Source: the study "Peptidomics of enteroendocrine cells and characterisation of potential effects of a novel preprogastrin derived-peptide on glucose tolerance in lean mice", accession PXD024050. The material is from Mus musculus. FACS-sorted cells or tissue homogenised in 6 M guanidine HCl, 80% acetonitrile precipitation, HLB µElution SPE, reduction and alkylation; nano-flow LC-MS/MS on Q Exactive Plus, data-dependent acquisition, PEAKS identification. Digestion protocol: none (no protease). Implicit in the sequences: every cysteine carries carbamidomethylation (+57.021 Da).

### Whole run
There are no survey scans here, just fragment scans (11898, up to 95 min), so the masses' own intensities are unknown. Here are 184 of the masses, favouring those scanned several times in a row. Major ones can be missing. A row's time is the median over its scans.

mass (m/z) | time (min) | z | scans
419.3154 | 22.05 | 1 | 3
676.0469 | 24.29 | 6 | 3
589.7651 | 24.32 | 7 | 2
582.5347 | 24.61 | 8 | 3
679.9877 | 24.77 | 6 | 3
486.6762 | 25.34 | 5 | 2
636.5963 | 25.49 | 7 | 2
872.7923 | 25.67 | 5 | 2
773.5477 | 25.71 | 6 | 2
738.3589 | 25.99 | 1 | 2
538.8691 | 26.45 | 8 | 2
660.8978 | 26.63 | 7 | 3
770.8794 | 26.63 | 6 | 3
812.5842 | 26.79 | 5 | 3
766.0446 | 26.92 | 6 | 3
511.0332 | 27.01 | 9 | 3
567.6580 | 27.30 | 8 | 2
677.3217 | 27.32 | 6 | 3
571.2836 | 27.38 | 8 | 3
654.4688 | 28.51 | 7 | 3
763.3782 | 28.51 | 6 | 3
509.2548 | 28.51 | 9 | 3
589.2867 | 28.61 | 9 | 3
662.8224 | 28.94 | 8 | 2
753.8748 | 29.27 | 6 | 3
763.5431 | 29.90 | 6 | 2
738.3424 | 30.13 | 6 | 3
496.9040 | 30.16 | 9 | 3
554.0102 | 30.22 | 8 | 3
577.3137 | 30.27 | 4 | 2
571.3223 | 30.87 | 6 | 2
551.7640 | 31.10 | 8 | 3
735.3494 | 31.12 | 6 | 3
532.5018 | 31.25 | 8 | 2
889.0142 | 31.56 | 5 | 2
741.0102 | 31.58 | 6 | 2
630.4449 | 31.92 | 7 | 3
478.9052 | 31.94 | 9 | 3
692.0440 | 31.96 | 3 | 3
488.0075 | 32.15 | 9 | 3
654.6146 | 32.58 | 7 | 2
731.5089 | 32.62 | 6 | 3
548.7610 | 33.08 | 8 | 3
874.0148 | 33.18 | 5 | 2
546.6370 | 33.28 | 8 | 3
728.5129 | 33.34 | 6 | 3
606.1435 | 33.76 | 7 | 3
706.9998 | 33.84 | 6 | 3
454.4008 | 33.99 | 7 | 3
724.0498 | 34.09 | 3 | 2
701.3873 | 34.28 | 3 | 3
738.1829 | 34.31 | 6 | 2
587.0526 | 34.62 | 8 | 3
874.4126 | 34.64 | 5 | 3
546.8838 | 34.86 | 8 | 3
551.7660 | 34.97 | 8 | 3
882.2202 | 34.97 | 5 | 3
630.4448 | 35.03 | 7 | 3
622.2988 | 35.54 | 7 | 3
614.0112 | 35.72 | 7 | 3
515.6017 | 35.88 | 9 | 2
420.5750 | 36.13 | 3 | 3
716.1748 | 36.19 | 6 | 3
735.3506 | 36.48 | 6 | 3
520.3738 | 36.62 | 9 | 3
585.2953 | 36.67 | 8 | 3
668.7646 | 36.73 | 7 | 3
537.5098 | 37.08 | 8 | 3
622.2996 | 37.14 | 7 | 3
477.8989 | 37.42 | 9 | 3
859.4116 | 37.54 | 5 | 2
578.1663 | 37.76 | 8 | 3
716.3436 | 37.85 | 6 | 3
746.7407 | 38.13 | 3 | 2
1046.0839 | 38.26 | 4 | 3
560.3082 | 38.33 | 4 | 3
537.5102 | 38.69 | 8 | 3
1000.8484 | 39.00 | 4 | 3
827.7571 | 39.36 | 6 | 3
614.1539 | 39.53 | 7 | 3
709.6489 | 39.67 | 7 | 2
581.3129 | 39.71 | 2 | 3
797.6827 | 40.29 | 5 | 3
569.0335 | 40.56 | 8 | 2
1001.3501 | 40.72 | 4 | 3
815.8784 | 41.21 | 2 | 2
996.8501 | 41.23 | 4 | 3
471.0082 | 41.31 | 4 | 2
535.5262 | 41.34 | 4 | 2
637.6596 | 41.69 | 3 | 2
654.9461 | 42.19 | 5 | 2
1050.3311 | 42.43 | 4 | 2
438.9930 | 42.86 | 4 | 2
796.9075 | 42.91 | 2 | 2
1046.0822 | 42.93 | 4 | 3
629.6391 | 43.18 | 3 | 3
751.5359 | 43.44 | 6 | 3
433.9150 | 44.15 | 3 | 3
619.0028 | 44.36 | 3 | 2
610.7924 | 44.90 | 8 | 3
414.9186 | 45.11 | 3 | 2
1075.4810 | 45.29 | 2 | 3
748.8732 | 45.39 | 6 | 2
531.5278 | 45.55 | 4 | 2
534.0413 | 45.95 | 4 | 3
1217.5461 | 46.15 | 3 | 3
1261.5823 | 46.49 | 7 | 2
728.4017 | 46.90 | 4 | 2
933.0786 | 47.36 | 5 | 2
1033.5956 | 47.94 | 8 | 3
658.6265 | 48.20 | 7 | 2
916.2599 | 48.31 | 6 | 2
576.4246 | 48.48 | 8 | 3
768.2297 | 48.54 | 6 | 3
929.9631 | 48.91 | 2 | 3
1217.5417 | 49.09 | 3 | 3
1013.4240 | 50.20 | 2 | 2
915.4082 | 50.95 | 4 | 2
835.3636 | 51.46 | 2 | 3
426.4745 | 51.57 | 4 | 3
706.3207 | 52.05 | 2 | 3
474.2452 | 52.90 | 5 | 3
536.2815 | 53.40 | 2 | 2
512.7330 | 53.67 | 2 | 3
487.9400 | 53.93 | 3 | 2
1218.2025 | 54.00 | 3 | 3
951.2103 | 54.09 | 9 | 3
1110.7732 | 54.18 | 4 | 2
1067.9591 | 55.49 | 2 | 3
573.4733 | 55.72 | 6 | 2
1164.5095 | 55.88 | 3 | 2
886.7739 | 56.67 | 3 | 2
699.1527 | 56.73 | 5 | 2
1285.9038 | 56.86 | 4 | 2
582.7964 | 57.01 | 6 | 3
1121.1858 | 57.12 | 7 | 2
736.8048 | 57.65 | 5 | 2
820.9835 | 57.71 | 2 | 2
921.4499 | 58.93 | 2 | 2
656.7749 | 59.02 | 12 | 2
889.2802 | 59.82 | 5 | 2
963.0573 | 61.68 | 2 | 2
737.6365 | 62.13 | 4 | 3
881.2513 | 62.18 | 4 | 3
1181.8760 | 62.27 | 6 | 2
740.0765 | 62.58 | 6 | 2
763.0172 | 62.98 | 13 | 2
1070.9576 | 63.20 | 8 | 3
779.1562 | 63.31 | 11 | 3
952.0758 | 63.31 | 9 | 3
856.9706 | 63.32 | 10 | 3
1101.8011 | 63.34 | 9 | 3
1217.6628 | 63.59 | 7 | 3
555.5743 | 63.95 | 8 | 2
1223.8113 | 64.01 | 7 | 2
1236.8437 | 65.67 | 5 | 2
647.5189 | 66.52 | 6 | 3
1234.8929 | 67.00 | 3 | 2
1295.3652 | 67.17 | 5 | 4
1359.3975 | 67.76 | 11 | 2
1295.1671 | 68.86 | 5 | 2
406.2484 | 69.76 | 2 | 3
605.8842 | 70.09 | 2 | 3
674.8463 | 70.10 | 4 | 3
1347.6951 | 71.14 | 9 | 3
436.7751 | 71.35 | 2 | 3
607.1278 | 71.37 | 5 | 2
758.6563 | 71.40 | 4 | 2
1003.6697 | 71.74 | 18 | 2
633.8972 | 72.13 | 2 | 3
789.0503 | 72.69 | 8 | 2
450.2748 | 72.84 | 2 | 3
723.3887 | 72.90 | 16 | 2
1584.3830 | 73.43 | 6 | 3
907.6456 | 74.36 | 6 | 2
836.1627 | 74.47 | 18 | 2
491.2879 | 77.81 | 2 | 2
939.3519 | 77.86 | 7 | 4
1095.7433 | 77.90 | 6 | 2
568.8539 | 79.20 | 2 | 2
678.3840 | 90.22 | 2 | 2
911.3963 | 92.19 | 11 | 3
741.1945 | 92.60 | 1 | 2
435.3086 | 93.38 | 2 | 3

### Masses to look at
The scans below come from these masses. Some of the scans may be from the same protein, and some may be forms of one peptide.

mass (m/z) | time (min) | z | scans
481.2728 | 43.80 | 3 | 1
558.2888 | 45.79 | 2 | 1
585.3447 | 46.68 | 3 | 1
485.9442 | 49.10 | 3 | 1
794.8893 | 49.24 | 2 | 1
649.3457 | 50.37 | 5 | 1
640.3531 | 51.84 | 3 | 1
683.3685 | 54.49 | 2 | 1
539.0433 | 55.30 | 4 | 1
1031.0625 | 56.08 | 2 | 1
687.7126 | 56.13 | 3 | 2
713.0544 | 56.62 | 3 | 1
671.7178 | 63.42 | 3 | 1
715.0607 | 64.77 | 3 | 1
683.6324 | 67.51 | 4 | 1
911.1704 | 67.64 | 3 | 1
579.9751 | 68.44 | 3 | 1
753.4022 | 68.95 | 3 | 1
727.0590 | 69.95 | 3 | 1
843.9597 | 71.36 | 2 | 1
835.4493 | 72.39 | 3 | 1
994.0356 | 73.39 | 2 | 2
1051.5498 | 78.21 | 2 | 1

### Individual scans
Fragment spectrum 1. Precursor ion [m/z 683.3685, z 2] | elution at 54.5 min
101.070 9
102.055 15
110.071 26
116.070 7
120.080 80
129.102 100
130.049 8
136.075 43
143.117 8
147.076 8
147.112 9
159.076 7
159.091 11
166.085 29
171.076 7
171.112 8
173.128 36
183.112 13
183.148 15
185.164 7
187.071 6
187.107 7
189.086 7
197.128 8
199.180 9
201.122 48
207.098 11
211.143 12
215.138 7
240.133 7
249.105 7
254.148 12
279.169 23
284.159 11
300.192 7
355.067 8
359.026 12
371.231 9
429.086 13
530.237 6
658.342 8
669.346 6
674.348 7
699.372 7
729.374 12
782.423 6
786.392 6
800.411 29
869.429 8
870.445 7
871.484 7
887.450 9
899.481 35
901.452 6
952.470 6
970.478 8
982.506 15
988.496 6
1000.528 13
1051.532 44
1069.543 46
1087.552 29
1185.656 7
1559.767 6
Peptide call: LSAEEKAAVTSLF (confidence 0.99)
Annotation: imm F 120.080, b2 201.122, b11-H2O 1069.543, a2 173.128, b9 899.481, b8 800.411, b11 1087.552, y1 166.085, y2 279.169, imm E 102.055, b10 1000.528, b2-H2O 183.112, b3-H2O 254.148, b7 729.374, AV internal 171.112, b6 658.342, AV-CO internal 143.117, SA internal 159.076, TS internal 189.086, TS-H2O internal 171.076, a9 871.484

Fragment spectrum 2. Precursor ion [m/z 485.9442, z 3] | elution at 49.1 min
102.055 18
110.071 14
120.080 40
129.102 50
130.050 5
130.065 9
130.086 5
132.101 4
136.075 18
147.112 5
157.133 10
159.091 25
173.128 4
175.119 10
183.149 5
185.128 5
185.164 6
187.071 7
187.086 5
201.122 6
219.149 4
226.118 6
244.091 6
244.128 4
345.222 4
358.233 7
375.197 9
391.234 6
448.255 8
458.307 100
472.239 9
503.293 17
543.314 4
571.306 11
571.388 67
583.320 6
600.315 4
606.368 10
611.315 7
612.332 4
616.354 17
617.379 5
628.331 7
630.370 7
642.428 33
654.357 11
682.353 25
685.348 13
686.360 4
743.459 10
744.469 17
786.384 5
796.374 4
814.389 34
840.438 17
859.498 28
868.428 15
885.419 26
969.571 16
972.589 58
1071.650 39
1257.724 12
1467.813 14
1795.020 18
Peptide call: KVDEVGGEALGRLL (confidence 0.98)
Annotation: y4 458.307, y5 571.388, b8 814.389, y6 642.428, b9 885.419, imm E 102.055, b7 685.348, b5 571.306, b4 472.239, b6 628.331, GGE internal 244.091, y1 132.101, a5 543.314, b8-H2O 796.374

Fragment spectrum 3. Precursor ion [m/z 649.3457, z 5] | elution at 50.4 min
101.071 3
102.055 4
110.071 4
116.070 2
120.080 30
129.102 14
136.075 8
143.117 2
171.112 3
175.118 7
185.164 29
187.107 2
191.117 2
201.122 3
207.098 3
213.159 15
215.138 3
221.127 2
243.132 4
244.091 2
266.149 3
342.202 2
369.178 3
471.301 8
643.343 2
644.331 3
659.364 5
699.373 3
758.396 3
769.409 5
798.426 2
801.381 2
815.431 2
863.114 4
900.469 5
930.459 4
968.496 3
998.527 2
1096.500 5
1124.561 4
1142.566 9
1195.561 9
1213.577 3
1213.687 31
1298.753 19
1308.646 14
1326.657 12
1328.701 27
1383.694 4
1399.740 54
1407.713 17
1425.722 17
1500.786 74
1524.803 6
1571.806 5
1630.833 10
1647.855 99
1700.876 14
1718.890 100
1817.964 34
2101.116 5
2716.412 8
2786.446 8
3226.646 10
Peptide call: unassigned

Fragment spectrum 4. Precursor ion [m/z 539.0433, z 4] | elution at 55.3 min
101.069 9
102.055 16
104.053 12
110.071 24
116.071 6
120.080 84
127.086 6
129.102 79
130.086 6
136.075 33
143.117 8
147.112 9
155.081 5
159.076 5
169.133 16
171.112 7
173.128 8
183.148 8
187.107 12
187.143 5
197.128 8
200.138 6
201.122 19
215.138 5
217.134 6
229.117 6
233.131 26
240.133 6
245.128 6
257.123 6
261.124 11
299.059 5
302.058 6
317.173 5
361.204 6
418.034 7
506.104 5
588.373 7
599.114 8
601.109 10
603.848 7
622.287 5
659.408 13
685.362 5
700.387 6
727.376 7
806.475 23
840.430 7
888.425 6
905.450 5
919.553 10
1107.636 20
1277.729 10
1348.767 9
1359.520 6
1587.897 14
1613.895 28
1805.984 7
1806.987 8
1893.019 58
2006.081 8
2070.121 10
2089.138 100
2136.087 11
Peptide call: M[Oxidation]LSAEEKAAVTSLFAKVKVD (confidence 0.99)
Annotation: imm F 120.080, y18 1893.019, a2 233.131, y7 806.475, y10 1107.636, imm E 102.055, y15-H2O 1587.897, y6 659.408, imm M 104.053, b2 261.124, y12 1277.729, y8 919.553, y13 1348.767, y17 isotope 1806.987, y19 2006.081, b2-CH4SO 197.128, y5 588.373, y11^2+ 603.848, y17 1805.984, y3 361.204

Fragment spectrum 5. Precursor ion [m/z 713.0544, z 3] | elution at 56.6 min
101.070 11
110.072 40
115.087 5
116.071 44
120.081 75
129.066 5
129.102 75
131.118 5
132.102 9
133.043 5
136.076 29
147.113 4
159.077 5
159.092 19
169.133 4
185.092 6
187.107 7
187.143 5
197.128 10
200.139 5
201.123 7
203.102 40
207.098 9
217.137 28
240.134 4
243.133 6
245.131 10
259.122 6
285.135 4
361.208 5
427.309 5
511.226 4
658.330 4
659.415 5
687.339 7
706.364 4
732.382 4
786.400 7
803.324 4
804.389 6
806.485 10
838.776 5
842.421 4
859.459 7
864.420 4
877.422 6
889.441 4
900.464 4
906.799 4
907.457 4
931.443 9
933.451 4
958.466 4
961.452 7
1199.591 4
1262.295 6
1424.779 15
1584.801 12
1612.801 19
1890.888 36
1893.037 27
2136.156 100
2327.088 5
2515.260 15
Relative to scan 4, the neutral mass is about 16.00 Da lighter. Recurring here: scan 4's y3, y6, y7 and y18.
Peptide call: MLSAEEKAAVTSLFAKVKVD (confidence 0.90)
Annotation: imm F 120.081, a2 217.137, y18 1893.037, b2 245.131, y7 806.485, b9 931.443, y16-NH3^2+ 859.459, y6 659.415, y3 361.208, b8-H2O 842.421

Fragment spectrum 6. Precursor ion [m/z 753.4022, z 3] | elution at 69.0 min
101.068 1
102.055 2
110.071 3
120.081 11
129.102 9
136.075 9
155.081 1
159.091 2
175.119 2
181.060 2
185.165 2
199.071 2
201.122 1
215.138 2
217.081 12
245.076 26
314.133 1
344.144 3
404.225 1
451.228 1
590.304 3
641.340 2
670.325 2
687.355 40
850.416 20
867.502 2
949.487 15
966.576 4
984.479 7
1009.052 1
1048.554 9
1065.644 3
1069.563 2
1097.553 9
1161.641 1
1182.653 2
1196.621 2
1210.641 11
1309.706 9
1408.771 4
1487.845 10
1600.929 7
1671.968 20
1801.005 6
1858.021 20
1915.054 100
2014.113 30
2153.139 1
Peptide call: DEVGGEALGRLLVVYPWTQR (confidence 0.99)
Annotation: y17 1915.054, y5 687.355, y18 2014.113, b2 245.076, y16 1858.021, y6 850.416, y14 1671.968, y7 949.487, a2 217.081, b12 1210.641, y12 1487.845, b11 1097.553, y8 1048.554, b13 1309.706, imm Y 136.075, y13 1600.929, b10 984.479, y15 1801.005, b14 1408.771, b3 344.144, y4 590.304, y5-NH3 670.325, imm E 102.055, imm W 159.091, y1 175.119, a11 1069.563, y3 404.225, y9 1161.641

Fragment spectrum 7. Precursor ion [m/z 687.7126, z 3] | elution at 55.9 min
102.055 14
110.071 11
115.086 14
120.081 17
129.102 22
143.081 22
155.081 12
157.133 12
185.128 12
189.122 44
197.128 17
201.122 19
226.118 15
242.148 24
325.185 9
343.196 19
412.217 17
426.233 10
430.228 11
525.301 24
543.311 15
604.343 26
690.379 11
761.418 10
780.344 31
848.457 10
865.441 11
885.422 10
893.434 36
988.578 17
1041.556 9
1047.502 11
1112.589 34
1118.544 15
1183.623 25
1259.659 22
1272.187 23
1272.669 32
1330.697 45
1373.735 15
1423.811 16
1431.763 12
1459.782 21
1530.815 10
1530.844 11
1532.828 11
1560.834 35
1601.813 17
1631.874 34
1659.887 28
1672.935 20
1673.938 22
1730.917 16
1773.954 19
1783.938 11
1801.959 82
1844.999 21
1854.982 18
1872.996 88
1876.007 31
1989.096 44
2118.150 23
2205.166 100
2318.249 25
Peptide call: AAVTSLFAKVKVDEVGGEALG (confidence 0.99)
Annotation: b19 1872.996, b18 1801.959, y2 189.122, b3 242.148, b6-H2O 525.301, b2 143.081, a19 1844.999, b4 343.196, b19-H2O 1854.982, b5-H2O 412.217, imm F 120.081, b10 988.578, b6 543.311, a2 115.086, imm E 102.055, b7 690.379, b5 430.228, b18-H2O 1783.938, b8 761.418, b4-H2O 325.185

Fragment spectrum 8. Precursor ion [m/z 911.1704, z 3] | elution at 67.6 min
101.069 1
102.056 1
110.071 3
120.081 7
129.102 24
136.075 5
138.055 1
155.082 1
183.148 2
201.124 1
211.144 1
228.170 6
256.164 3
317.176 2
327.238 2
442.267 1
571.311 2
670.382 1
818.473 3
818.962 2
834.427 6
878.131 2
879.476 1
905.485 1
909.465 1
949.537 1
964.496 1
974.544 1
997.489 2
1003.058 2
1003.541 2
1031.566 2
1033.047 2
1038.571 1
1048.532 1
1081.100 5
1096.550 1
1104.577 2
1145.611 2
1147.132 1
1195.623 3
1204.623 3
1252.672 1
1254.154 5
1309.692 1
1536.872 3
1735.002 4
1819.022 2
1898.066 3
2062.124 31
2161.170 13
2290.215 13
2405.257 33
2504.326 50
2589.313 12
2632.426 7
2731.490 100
Peptide call: VKVDEVGGEALGRLLVVYPWTQRF (confidence 0.99)
Annotation: p 2731.490, y22 2504.326, y21 2405.257, y18 2062.124, y20 2290.215, y19 2161.170, y23 2632.426, imm F 120.081, y6 834.427, b2 228.170, imm Y 136.075, y19^2+ 1081.100, b17 1735.002, b18 1898.066, b16^2+ 818.473, b15 1536.872, y9 1195.623, b3 327.238, y17^2+ 1003.058, y7 997.489, y18^2+ 1031.566, b5 571.311, y20^2+ 1145.611, y15 1819.022, y8 1096.550, y16^2+ 974.544, b6 670.382, p-NH3^3+ 905.485, b2-NH3 211.144, b18^2+ 949.537, imm E 102.056, b4 442.267, y22^2+ 1252.672

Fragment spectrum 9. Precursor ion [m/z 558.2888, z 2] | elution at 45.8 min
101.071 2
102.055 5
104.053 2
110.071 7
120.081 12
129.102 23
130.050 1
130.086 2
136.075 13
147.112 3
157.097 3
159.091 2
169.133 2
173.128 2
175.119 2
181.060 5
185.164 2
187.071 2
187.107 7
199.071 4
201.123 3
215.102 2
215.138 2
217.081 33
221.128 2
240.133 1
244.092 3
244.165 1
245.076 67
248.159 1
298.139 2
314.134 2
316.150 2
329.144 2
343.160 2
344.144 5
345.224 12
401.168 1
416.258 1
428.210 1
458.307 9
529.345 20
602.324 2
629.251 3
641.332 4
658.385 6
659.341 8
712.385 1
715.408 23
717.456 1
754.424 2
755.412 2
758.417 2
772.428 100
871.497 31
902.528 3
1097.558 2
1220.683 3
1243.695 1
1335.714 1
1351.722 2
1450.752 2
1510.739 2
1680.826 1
Relative to scan 6, this peptide measures about 1142.62 Da lighter. The peaks in common include that scan's b2 and b3. Shifted by that mass: scan 6's y12 to 345.224 (y3 here), y13 to 458.307 (y4 here), y14 to 529.345 (y5 here), y15 to 658.385 (y6 here), y16 to 715.408 (y7 here).
Peptide call: DEVGGEALGRL (confidence 0.99)
Annotation: y8 772.428, b2 245.076, a2 217.081, y9 871.497, VG-CO internal 129.102, y7 715.408, y5 529.345, y3 345.224, y4 458.307, y6 658.385, imm E 102.055, b3 344.144, VG internal 157.097, GGE internal 244.092, EVGG internal 343.160, GE internal 187.071, y8-H2O 754.424, a3 316.150, b4 401.168

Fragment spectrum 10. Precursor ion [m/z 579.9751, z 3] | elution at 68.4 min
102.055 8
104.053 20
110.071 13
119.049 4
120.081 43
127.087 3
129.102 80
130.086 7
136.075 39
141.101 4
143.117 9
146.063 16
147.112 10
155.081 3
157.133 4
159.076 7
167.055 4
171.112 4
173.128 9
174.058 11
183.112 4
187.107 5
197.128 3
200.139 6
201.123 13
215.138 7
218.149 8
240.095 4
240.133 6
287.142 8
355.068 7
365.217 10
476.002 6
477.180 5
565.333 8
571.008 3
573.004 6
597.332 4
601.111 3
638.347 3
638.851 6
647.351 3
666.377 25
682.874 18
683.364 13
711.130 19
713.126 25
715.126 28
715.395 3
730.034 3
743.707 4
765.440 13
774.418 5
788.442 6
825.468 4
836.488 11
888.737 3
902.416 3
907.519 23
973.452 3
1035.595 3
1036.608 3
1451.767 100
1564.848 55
Peptide call: [Acetyl]-MLSAEEKAAVTSLFAK (confidence 0.99)
Annotation: y14 1451.767, y1-H2O 129.102, y15 1564.848, imm F 120.081, y6 666.377, y9 907.519, imm M 104.053, y13^2+ 682.874, a1 146.063, y2-NH3 201.123, y7 765.440, b1 174.058, y8 836.488, y3 365.217, y1 147.112, AV-CO internal 143.117, b2 287.142, y5 565.333, imm E 102.055, y2 218.149, y1-NH3 130.086, SA internal 159.076, y2-H2O 200.139, y15-NH3^2+ 774.418, AV internal 171.112, y3^2+ 183.112, b9 973.452, b8 902.416, y12^2+ 647.351, y12-H2O^2+ 638.347

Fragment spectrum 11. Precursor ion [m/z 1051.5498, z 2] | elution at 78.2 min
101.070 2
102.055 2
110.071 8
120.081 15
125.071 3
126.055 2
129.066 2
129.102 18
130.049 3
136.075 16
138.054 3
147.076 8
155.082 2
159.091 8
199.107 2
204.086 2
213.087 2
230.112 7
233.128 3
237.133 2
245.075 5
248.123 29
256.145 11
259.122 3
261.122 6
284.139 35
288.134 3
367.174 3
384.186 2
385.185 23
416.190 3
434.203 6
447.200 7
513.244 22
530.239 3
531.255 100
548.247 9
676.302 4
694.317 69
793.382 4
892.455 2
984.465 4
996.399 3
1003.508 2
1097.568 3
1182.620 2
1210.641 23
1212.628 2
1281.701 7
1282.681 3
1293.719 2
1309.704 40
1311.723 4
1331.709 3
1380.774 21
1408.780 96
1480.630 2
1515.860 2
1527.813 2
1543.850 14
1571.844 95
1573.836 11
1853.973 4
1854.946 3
Compared with scan 6, this peptide measures about 156.10 Da lighter. Recurring here: scan 6's b2, b10, b11, b12, b13 and b14. Shifted by that mass: scan 6's y3 to 248.123 (y2 here), y4 to 434.203 (y3 here), y5 to 531.255 (y4 here), y6 to 694.317 (y5 here), y7 to 793.382 (y6 here).
Peptide call: DEVGGEALGRLLVVYPWTQ (confidence 0.98)
Annotation: y4 531.255, b14 1408.780, b15 1571.844, y5 694.317, b13 1309.704, PW internal 284.139, y2 248.123, b12 1210.641, PWT internal 385.185, y4-H2O 513.244, a14 1380.774, imm Y 136.075, a15 1543.850, PW-CO internal 256.145, YPWT internal 548.247, y1 147.076, imm W 159.091, y2-H2O 230.112, YPW internal 447.200, y3 434.203, YP internal 261.122, b2 245.075, y5-H2O 676.302, y6 793.382, b10 984.465, y3-H2O 416.190, b11 1097.568, b17 1854.946, WT internal 288.134, PWT-H2O internal 367.174, YP-CO internal 233.128, y1-NH3 130.049, imm Q 101.070, y7 892.455, y13 1515.860, imm E 102.055, y1-H2O 129.066

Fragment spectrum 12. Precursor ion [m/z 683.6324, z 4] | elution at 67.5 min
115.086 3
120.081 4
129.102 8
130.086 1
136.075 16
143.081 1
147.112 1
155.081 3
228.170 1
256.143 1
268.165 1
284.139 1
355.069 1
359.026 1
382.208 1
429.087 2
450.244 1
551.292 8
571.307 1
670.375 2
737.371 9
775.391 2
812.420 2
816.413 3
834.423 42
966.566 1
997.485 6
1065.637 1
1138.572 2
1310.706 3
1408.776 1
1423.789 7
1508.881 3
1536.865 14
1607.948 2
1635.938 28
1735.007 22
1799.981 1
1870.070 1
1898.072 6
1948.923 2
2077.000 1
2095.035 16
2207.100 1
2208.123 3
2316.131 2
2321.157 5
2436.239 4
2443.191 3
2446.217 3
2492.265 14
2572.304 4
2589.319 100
The same neutral mass as scan 8, in a different charge state and at about the same time. Recurring here: that scan's b2, b5, b6, b15, b17, b18, y6 and y7.
Peptide call: VKVDEVGGEALGRLLVVYPWTQRF (confidence 0.98)
Annotation: y6 834.423, b16 1635.938, b17 1735.007, imm Y 136.075, b15 1536.865, y5 737.371, y4 551.292, b14 1423.789, b18 1898.072, y7 997.485, imm F 120.081, a15 1508.881, y6-H2O 816.413, b13 1310.706, a16 1607.948, b6 670.375, PW internal 284.139, a18 1870.070, PW-CO internal 256.143, b2 228.170, y3 450.244, b5 571.307

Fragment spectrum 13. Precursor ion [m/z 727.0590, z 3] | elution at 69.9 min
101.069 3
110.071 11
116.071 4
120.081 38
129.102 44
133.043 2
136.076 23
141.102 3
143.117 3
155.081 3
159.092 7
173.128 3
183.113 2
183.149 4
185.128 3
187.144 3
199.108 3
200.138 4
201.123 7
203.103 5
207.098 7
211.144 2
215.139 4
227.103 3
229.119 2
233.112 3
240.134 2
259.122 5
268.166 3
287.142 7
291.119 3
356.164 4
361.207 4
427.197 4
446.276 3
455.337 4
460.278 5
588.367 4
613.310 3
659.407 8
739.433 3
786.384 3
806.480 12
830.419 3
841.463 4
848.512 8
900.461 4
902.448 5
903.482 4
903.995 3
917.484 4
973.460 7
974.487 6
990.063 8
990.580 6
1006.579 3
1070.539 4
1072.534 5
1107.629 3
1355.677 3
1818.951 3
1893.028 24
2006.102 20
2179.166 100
Relative to scan 5, the neutral mass is about 42.01 Da heavier. Shared peaks include scan 5's y3, y6, y7 and y18. Shifted by that mass: that scan's b2 to 287.142, b9 to 973.460.
Peptide call: [Acetyl]-MLSAEEKAAVTSLFAKVKVD (confidence 0.99)
Annotation: p 2179.166, imm F 120.081, y18 1893.028, y19 2006.102, y7 806.480, y6 659.407, b9 973.460, b2 287.142, b10 1072.534, y4 460.278, b4-H2O 427.197, b3-H2O 356.164, y5 588.367, y3 361.207, y9 1006.579, FAKV internal 446.276, y10 1107.629, y2 233.112, b17 1818.951, b13-H2O 1355.677

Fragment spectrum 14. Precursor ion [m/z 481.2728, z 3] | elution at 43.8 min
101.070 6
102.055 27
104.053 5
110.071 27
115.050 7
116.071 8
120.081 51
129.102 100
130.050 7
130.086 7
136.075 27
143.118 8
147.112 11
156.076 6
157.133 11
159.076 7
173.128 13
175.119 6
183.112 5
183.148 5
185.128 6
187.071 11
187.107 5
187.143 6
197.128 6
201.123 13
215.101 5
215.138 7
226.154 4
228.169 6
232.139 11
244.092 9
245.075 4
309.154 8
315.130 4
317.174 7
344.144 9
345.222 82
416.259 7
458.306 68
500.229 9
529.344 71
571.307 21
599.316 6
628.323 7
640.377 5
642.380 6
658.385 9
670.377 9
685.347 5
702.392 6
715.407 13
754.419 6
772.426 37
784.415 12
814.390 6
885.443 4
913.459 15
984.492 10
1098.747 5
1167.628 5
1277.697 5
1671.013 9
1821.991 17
Relative to scan 9, this peptide measures about 326.23 Da heavier. Recurring here: that scan's y3, y4, y5, y6, y7 and y8. Shifted by that mass: scan 9's b2 to 571.307 (b5 here), b3 to 670.377 (b6 here).
Peptide call: VKVDEVGGEALGRL (confidence 0.98)
Annotation: y3 345.222, y5 529.344, y4 458.306, y8 772.426, imm E 102.055, b5 571.307, b9 913.459, y7 715.407, b8 784.415, GE internal 187.071, AL-CO internal 157.133, b10 984.492, GGE internal 244.092, y6 658.385, VDE internal 344.144, b6 670.377, GG internal 115.050, GE-CO internal 159.076, a6 642.380, b2 228.169, y8-H2O 754.419, AL internal 185.128, VD internal 215.101, y6-H2O 640.377, VD-CO internal 187.107, DE internal 245.075, GGEA internal 315.130

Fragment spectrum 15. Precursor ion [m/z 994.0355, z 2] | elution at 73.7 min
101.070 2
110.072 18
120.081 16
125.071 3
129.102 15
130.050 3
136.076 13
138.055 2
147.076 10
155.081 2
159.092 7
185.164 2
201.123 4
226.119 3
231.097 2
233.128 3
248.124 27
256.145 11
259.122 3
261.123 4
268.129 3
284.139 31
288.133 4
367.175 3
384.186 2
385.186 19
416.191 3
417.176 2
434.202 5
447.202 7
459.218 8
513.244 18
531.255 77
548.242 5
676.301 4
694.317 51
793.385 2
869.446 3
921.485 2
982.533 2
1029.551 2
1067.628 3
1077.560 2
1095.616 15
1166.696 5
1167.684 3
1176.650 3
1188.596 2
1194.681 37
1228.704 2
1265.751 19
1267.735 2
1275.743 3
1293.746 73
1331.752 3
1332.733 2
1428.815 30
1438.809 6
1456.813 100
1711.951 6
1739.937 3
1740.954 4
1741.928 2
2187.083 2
Against scan 11, this peptide measures about 115.03 Da lighter. The peaks in common include scan 11's y1, y2, y3, y4, y5 and y6. Shifted by that mass: that scan's b10 to 869.446 (b9 here), b11 to 982.533 (b10 here), b12 to 1095.616 (b11 here), b13 to 1194.681 (b12 here), b14 to 1293.746 (b13 here).
Peptide call: EVGGEALGRLLVVYPWTQ (confidence 0.98)
Annotation: b14 1456.813, y4 531.255, b13 1293.746, y5 694.317, b12 1194.681, PW internal 284.139, a14 1428.815, y2 248.124, PWT internal 385.186, a13 1265.751, y4-H2O 513.244, b11 1095.616, imm Y 136.076, PW-CO internal 256.145, y1 147.076, imm W 159.092, YPW internal 447.202, b14-H2O 1438.809, a16 1711.951, y3 434.202, y16-H2O 1740.954, YP internal 261.123, WT internal 288.133, y5-H2O 676.301, a2 201.123, b16 1739.937, y1-NH3 130.050, b9 869.446, PWT-H2O internal 367.175, y3-H2O 416.191, y11 1331.752, YP-CO internal 233.128, b13-H2O 1275.743, b3-H2O 268.129, y2-NH3 231.097, b10 982.533, imm Q 101.070, y6 793.385, y16-NH3 1741.928, y3-NH3 417.176

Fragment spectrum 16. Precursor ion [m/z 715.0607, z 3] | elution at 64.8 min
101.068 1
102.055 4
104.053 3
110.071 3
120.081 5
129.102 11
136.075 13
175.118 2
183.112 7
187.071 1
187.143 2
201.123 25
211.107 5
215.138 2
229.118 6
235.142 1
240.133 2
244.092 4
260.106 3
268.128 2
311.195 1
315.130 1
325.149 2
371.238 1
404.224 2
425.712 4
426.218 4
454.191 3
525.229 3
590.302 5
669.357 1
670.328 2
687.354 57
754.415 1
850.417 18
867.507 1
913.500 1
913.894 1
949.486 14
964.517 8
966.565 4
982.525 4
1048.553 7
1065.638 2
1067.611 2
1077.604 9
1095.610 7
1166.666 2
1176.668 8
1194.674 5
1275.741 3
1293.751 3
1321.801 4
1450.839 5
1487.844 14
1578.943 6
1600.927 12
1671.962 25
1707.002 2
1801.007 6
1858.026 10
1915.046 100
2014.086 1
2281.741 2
Compared with scan 6, this peptide measures about 115.02 Da lighter. Shared peaks include that scan's y7, y8, y12, y13, y14, y15, y16 and y17. Shifted by that mass: that scan's b3 to 229.118 (b2 here), b11 to 982.525 (b10 here), b12 to 1095.610 (b11 here), b13 to 1194.674 (b12 here), b14 to 1293.751 (b13 here).
Peptide call: EVGGEALGRLLVVYPWTQR (confidence 0.99)
Annotation: y17 1915.046, y5 687.354, y14 1671.962, a2 201.123, y6 850.417, y12 1487.844, y7 949.486, imm Y 136.075, y13 1600.927, y16 1858.026, b11-H2O 1077.604, b12-H2O 1176.668, b10-H2O 964.517, y8 1048.553, b11 1095.610, y15 1801.007, b2 229.118, b12 1194.674, b2-H2O 211.107, y4 590.302, b10 982.525, b9-H2O^2+ 426.218, a1 102.055, GGE internal 244.092, y6^2+ 425.712, b13-H2O 1275.741, b13 1293.751, b5-H2O 454.191, b6-H2O 525.229, y3 404.224, y1 175.118, b3-H2O 268.128, y5-NH3 670.328, a11 1067.611, b4-H2O 325.149, GE internal 187.071, GGEA internal 315.130

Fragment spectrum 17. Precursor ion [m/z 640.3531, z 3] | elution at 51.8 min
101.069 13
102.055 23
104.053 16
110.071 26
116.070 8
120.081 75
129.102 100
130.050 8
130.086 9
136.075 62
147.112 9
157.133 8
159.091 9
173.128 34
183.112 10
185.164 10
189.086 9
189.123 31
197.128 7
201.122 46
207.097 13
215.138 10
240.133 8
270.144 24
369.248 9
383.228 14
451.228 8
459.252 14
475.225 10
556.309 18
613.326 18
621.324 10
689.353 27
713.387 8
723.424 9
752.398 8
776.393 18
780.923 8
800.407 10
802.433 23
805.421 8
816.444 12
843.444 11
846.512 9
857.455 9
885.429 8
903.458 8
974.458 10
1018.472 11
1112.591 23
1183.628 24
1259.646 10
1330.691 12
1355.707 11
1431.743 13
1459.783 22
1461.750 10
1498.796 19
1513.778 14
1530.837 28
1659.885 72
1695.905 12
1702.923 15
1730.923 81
Against scan 7, the neutral mass is about 142.08 Da lighter. The peaks in common include that scan's y2. Moved by the same mass: that scan's b4 to 201.122 (b2 here), b10 to 846.512 (b8 here), b18 to 1659.885 (b16 here), b19 to 1730.923 (b17 here).
Peptide call: VTSLFAKVKVDEVGGEALG (confidence 0.90)
Annotation: b17 1730.923, imm F 120.081, b16 1659.885, b2 201.122, a2 173.128, y2 189.123, b15 1530.837, b3-H2O 270.144, imm E 102.055, a17 1702.923, b4-H2O 383.228, y16^2+ 816.444, b2-H2O 183.112, b8 846.512, b17-NH3^2+ 857.455

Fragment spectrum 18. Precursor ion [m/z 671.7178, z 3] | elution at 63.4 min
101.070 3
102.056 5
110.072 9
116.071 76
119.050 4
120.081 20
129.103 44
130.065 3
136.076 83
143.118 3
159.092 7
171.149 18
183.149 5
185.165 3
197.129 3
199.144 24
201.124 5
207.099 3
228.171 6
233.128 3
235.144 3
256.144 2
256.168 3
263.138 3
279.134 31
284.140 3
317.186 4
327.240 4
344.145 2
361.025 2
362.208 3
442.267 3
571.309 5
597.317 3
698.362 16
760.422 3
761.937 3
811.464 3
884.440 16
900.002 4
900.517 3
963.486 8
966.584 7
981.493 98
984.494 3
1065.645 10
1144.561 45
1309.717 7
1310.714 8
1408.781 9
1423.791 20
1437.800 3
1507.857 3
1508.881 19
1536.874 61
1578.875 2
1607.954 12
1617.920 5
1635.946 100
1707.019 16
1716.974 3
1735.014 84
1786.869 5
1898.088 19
Against scan 14, the neutral mass is about 571.34 Da heavier. Recurring here: that scan's b2, b5 and b10.
Peptide call: VKVDEVGGEALGRLLVVYP (confidence 0.98)
Annotation: b16 1635.946, b17 1735.014, imm Y 136.076, y1 116.071, b15 1536.874, y2 279.134, VV internal 199.144, b14 1423.791, b18 1898.088, a15 1508.881, VV-CO internal 171.149, a17 1707.019, a16 1607.954, b13 1310.714, b2 228.171, imm E 102.056, b5 571.309, b3 327.240, b4 442.267, VVY internal 362.208, VY-CO internal 235.144, VY internal 263.138, b10 984.494, b15-NH3^2+ 760.422, VDE internal 344.145

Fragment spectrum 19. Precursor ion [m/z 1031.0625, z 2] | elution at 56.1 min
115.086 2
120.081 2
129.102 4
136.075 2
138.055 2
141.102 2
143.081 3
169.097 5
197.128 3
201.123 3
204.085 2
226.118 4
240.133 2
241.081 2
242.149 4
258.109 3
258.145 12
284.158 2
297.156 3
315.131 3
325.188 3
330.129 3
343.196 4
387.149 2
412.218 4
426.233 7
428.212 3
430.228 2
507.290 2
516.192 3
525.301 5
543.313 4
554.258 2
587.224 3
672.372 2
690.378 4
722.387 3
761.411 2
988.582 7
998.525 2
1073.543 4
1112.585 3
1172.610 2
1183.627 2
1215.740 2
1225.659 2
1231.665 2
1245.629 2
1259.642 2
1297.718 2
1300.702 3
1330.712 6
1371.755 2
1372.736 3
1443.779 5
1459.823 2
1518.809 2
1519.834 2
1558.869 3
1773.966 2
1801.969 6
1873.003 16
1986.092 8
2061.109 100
The same neutral mass as scan 7, in a different charge state and at about the same time. Recurring here: scan 7's b4, b5, b6, b7, b8, b10, b18 and b19.
Peptide call: AAVTSLFAKVKVDEVGGEALG (confidence 0.99)
Annotation: p 2061.109, b19 1873.003, b20 1986.092, b10 988.582, b18 1801.969, b6-H2O 525.301, b3 242.149, y11 1073.543, b5-H2O 412.218, b4 343.196, b7 690.378, b6 543.313, y5-H2O 428.212, GEA internal 258.109, GGEA internal 315.131, b2 143.081, y13 1300.702, b4-H2O 325.188, b15 1558.869, imm F 120.081, y15 1518.809, b5 430.228, y14 1371.755, b8 761.411, b7-H2O 672.372, a18 1773.966, y12 1172.610, a2 115.086, b14 1459.823, b12 1215.740

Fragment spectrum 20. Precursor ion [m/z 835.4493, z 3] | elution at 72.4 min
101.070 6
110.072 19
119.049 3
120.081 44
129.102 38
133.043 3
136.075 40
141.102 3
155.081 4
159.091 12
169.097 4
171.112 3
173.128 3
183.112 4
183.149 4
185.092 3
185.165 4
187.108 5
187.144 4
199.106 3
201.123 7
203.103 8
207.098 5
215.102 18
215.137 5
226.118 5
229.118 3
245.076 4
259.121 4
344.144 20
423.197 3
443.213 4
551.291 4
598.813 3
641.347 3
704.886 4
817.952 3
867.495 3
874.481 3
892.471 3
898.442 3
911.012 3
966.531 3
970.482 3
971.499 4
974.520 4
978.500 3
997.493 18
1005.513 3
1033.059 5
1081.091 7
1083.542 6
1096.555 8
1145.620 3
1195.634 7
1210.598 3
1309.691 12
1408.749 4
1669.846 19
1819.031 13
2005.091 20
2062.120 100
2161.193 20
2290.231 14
Relative to scan 8, this peptide measures about 227.16 Da lighter. The peaks in common include scan 8's y8, y9, y15, y18, y19, y19^2+, y20 and y20^2+. Moved by the same mass, divided by the ion's charge: that scan's b4 to 215.102 (b2 here), b5 to 344.144 (b3 here), b6 to 443.213 (b4 here), b15 to 1309.691 (b13 here), b16^2+ to 704.886 (b14^2+ here).
Peptide call: VDEVGGEALGRLLVVYPWTQRF (confidence 0.99)
Annotation: y18 2062.120, imm F 120.081, imm Y 136.075, y19 2161.193, b3 344.144, y17 2005.091, b2 215.102, y7 997.493, y20 2290.231, y15 1819.031, b13 1309.691, imm W 159.091, y8 1096.555, y19^2+ 1081.091, EV-CO internal 201.123, y9 1195.634, imm Q 101.070, b11 1083.542, a2 187.108, DE internal 245.076, b4 443.213, y4 551.291, b14^2+ 704.886, LG internal 171.112, EV internal 229.118, y20^2+ 1145.620, y13^2+ 817.952, b12^2+ 598.813

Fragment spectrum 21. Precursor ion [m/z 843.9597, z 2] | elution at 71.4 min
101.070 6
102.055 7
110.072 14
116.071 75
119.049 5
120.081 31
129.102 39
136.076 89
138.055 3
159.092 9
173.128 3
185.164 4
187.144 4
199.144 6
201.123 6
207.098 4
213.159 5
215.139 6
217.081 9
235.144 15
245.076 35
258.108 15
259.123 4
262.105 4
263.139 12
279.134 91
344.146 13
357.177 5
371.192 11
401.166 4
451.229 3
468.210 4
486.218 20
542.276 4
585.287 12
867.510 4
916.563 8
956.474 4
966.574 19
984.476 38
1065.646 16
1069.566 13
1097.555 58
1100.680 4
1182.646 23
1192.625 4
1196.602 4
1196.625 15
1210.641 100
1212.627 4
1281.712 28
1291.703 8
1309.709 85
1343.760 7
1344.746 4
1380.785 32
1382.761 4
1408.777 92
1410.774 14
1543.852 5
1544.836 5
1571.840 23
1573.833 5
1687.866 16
Compared with scan 18, this peptide measures about 326.23 Da lighter. The peaks in common include scan 18's y1 and y2. Moved by the same mass: that scan's b5 to 245.076 (b2 here), b13 to 984.476 (b10 here), b14 to 1097.555 (b11 here), b15 to 1210.641 (b12 here), b16 to 1309.709 (b13 here).
Peptide call: DEVGGEALGRLLVVYP (confidence 0.99)
Annotation: b12 1210.641, b14 1408.777, y2 279.134, imm Y 136.076, b13 1309.709, y1 116.071, b11 1097.555, b10 984.476, b2 245.076, a14 1380.785, a13 1281.712, a12 1182.646, b15 1571.840, GEA internal 258.108, VY-CO internal 235.144, b3 344.146, a11 1069.566, VY internal 263.139, GEAL internal 371.192, a2 217.081, b13-H2O 1291.703, y8 916.563, imm E 102.055, y13 1343.760, VV internal 199.144, a15 1543.852, LV internal 213.159, b12-H2O 1192.625, y10 1100.680, b4 401.166, LV-CO internal 185.164, a10 956.474

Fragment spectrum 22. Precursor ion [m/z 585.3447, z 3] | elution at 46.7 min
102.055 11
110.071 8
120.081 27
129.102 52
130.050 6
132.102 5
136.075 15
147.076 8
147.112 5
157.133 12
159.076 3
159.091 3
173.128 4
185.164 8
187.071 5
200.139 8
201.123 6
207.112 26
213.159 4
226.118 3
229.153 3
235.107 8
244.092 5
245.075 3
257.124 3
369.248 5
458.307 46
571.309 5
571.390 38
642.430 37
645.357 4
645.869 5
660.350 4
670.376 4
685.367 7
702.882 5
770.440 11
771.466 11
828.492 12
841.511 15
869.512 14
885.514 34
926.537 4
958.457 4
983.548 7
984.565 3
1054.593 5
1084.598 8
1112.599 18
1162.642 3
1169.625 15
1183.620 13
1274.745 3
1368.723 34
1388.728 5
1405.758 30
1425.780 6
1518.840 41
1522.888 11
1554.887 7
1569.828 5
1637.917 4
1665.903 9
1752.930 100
Compared with scan 2, this peptide measures about 298.20 Da heavier. The peaks in common include that scan's y1, y4, y5 and y6. Shifted by that mass: that scan's b4 to 770.440 (b7 here), b5 to 869.512 (b8 here), b6 to 926.537 (b9 here), b7 to 983.548 (b10 here), b8 to 1112.599 (b11 here).
Peptide call: AKVKVDEVGGEALGRLL (confidence 0.99)
Annotation: y4 458.307, y5 571.390, y6 642.430, y9 885.514, b11 1112.599, a8 841.511, b8 869.512, b12 1183.620, y8 828.492, b7 770.440, imm E 102.055, y7 771.466, a11 1084.598, b2 200.139, b10 983.548, y15 1554.887, GGE internal 244.092, y1 132.102, b9 926.537, y10 984.565

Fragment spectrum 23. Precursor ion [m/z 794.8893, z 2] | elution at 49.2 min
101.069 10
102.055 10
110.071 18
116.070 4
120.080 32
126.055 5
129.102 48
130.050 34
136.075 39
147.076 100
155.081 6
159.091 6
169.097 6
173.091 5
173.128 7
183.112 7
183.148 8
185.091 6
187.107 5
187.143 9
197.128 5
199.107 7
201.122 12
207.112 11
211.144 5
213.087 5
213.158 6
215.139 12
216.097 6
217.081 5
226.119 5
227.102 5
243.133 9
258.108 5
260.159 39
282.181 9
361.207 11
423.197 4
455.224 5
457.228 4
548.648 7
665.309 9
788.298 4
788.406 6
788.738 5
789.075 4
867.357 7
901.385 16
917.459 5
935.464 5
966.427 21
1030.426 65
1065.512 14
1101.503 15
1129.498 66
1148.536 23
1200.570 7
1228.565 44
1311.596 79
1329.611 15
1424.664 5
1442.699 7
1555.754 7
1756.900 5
Peptide call: YPTEHCIEVVTLQ (confidence 0.99)
Annotation: y1 147.076, b11-H2O 1311.596, b9 1129.498, b8 1030.426, b10 1228.565, imm Y 136.075, y2 260.159, y1-NH3 130.050, imm H 110.071, b7 901.385, a9 1101.503, b11 1329.611, VT internal 201.122, TL internal 215.139, y3 361.207, imm E 102.055, b11^2+ 665.309, y2-NH3 243.133, TL-CO internal 187.143, VT-H2O internal 183.112, b12 1442.699, a10 1200.570, VT-CO internal 173.128, PT internal 199.107, TL-H2O internal 197.128, b6 788.298

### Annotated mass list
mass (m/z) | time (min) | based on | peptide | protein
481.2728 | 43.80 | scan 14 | VKVDEVGGEALGRL | Hemoglobin fetal subunit beta (P02081) of Bos taurus (or a close relative), a contaminant
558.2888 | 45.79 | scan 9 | DEVGGEALGRL | Hemoglobin fetal subunit beta (P02081) of Bos taurus (or a close relative), a contaminant
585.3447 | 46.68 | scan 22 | AKVKVDEVGGEALGRLL | Hemoglobin fetal subunit beta (P02081) of Bos taurus (or a close relative), a contaminant
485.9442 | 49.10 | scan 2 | KVDEVGGEALGRLL | Hemoglobin fetal subunit beta (P02081) of Bos taurus (or a close relative), a contaminant
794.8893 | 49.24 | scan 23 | YPTEHCIEVVTLQ | Plaur
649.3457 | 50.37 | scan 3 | unassigned | -
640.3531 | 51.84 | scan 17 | VTSLFAKVKVDEVGGEALG | Hemoglobin fetal subunit beta (P02081) of Bos taurus (or a close relative), a contaminant
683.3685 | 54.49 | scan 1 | LSAEEKAAVTSLF | Hemoglobin fetal subunit beta (P02081) of Bos taurus (or a close relative), a contaminant
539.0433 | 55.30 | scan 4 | M[Oxidation]LSAEEKAAVTSLFAKVKVD | Hemoglobin fetal subunit beta (P02081) of Bos taurus (or a close relative), a contaminant
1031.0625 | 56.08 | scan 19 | AAVTSLFAKVKVDEVGGEALG | Hemoglobin fetal subunit beta (P02081) of Bos taurus (or a close relative), a contaminant
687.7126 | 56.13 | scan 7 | AAVTSLFAKVKVDEVGGEALG | Hemoglobin fetal subunit beta (P02081) of Bos taurus (or a close relative), a contaminant
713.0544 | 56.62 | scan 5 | MLSAEEKAAVTSLFAKVKVD | Hemoglobin fetal subunit beta (P02081) of Bos taurus (or a close relative), a contaminant
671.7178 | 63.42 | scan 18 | VKVDEVGGEALGRLLVVYP | Hemoglobin fetal subunit beta (P02081) of Bos taurus (or a close relative), a contaminant
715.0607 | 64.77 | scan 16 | EVGGEALGRLLVVYPWTQR | Hemoglobin fetal subunit beta (P02081) of Bos taurus (or a close relative), a contaminant
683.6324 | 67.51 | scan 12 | VKVDEVGGEALGRLLVVYPWTQRF | Hemoglobin fetal subunit beta (P02081) of Bos taurus (or a close relative), a contaminant
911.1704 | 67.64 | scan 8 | VKVDEVGGEALGRLLVVYPWTQRF | Hemoglobin fetal subunit beta (P02081) of Bos taurus (or a close relative), a contaminant
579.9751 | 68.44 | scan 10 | [Acetyl]-MLSAEEKAAVTSLFAK | Hemoglobin fetal subunit beta (P02081) of Bos taurus (or a close relative), a contaminant
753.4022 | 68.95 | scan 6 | DEVGGEALGRLLVVYPWTQR | Hemoglobin fetal subunit beta (P02081) of Bos taurus (or a close relative), a contaminant
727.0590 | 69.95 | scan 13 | [Acetyl]-MLSAEEKAAVTSLFAKVKVD | Hemoglobin fetal subunit beta (P02081) of Bos taurus (or a close relative), a contaminant
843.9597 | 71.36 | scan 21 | DEVGGEALGRLLVVYP | Hemoglobin fetal subunit beta (P02081) of Bos taurus (or a close relative), a contaminant
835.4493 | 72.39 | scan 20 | VDEVGGEALGRLLVVYPWTQRF | Hemoglobin fetal subunit beta (P02081) of Bos taurus (or a close relative), a contaminant
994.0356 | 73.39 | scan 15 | EVGGEALGRLLVVYPWTQ | Hemoglobin fetal subunit beta (P02081) of Bos taurus (or a close relative), a contaminant
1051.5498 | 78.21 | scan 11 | DEVGGEALGRLLVVYPWTQ | Hemoglobin fetal subunit beta (P02081) of Bos taurus (or a close relative), a contaminant

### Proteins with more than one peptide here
- Scans 1, 2, 4, 5, 6, 7, 8, 9, 10, 11, 12, 13, 14, 15, 16, 17, 18, 19, 20, 21 and 22: 17 peptides of Hemoglobin fetal subunit beta (P02081, Bos taurus), a common contaminant. These scans cover residues 1-40 of its 145 residues. 6 of the peptides could also come from a close relative.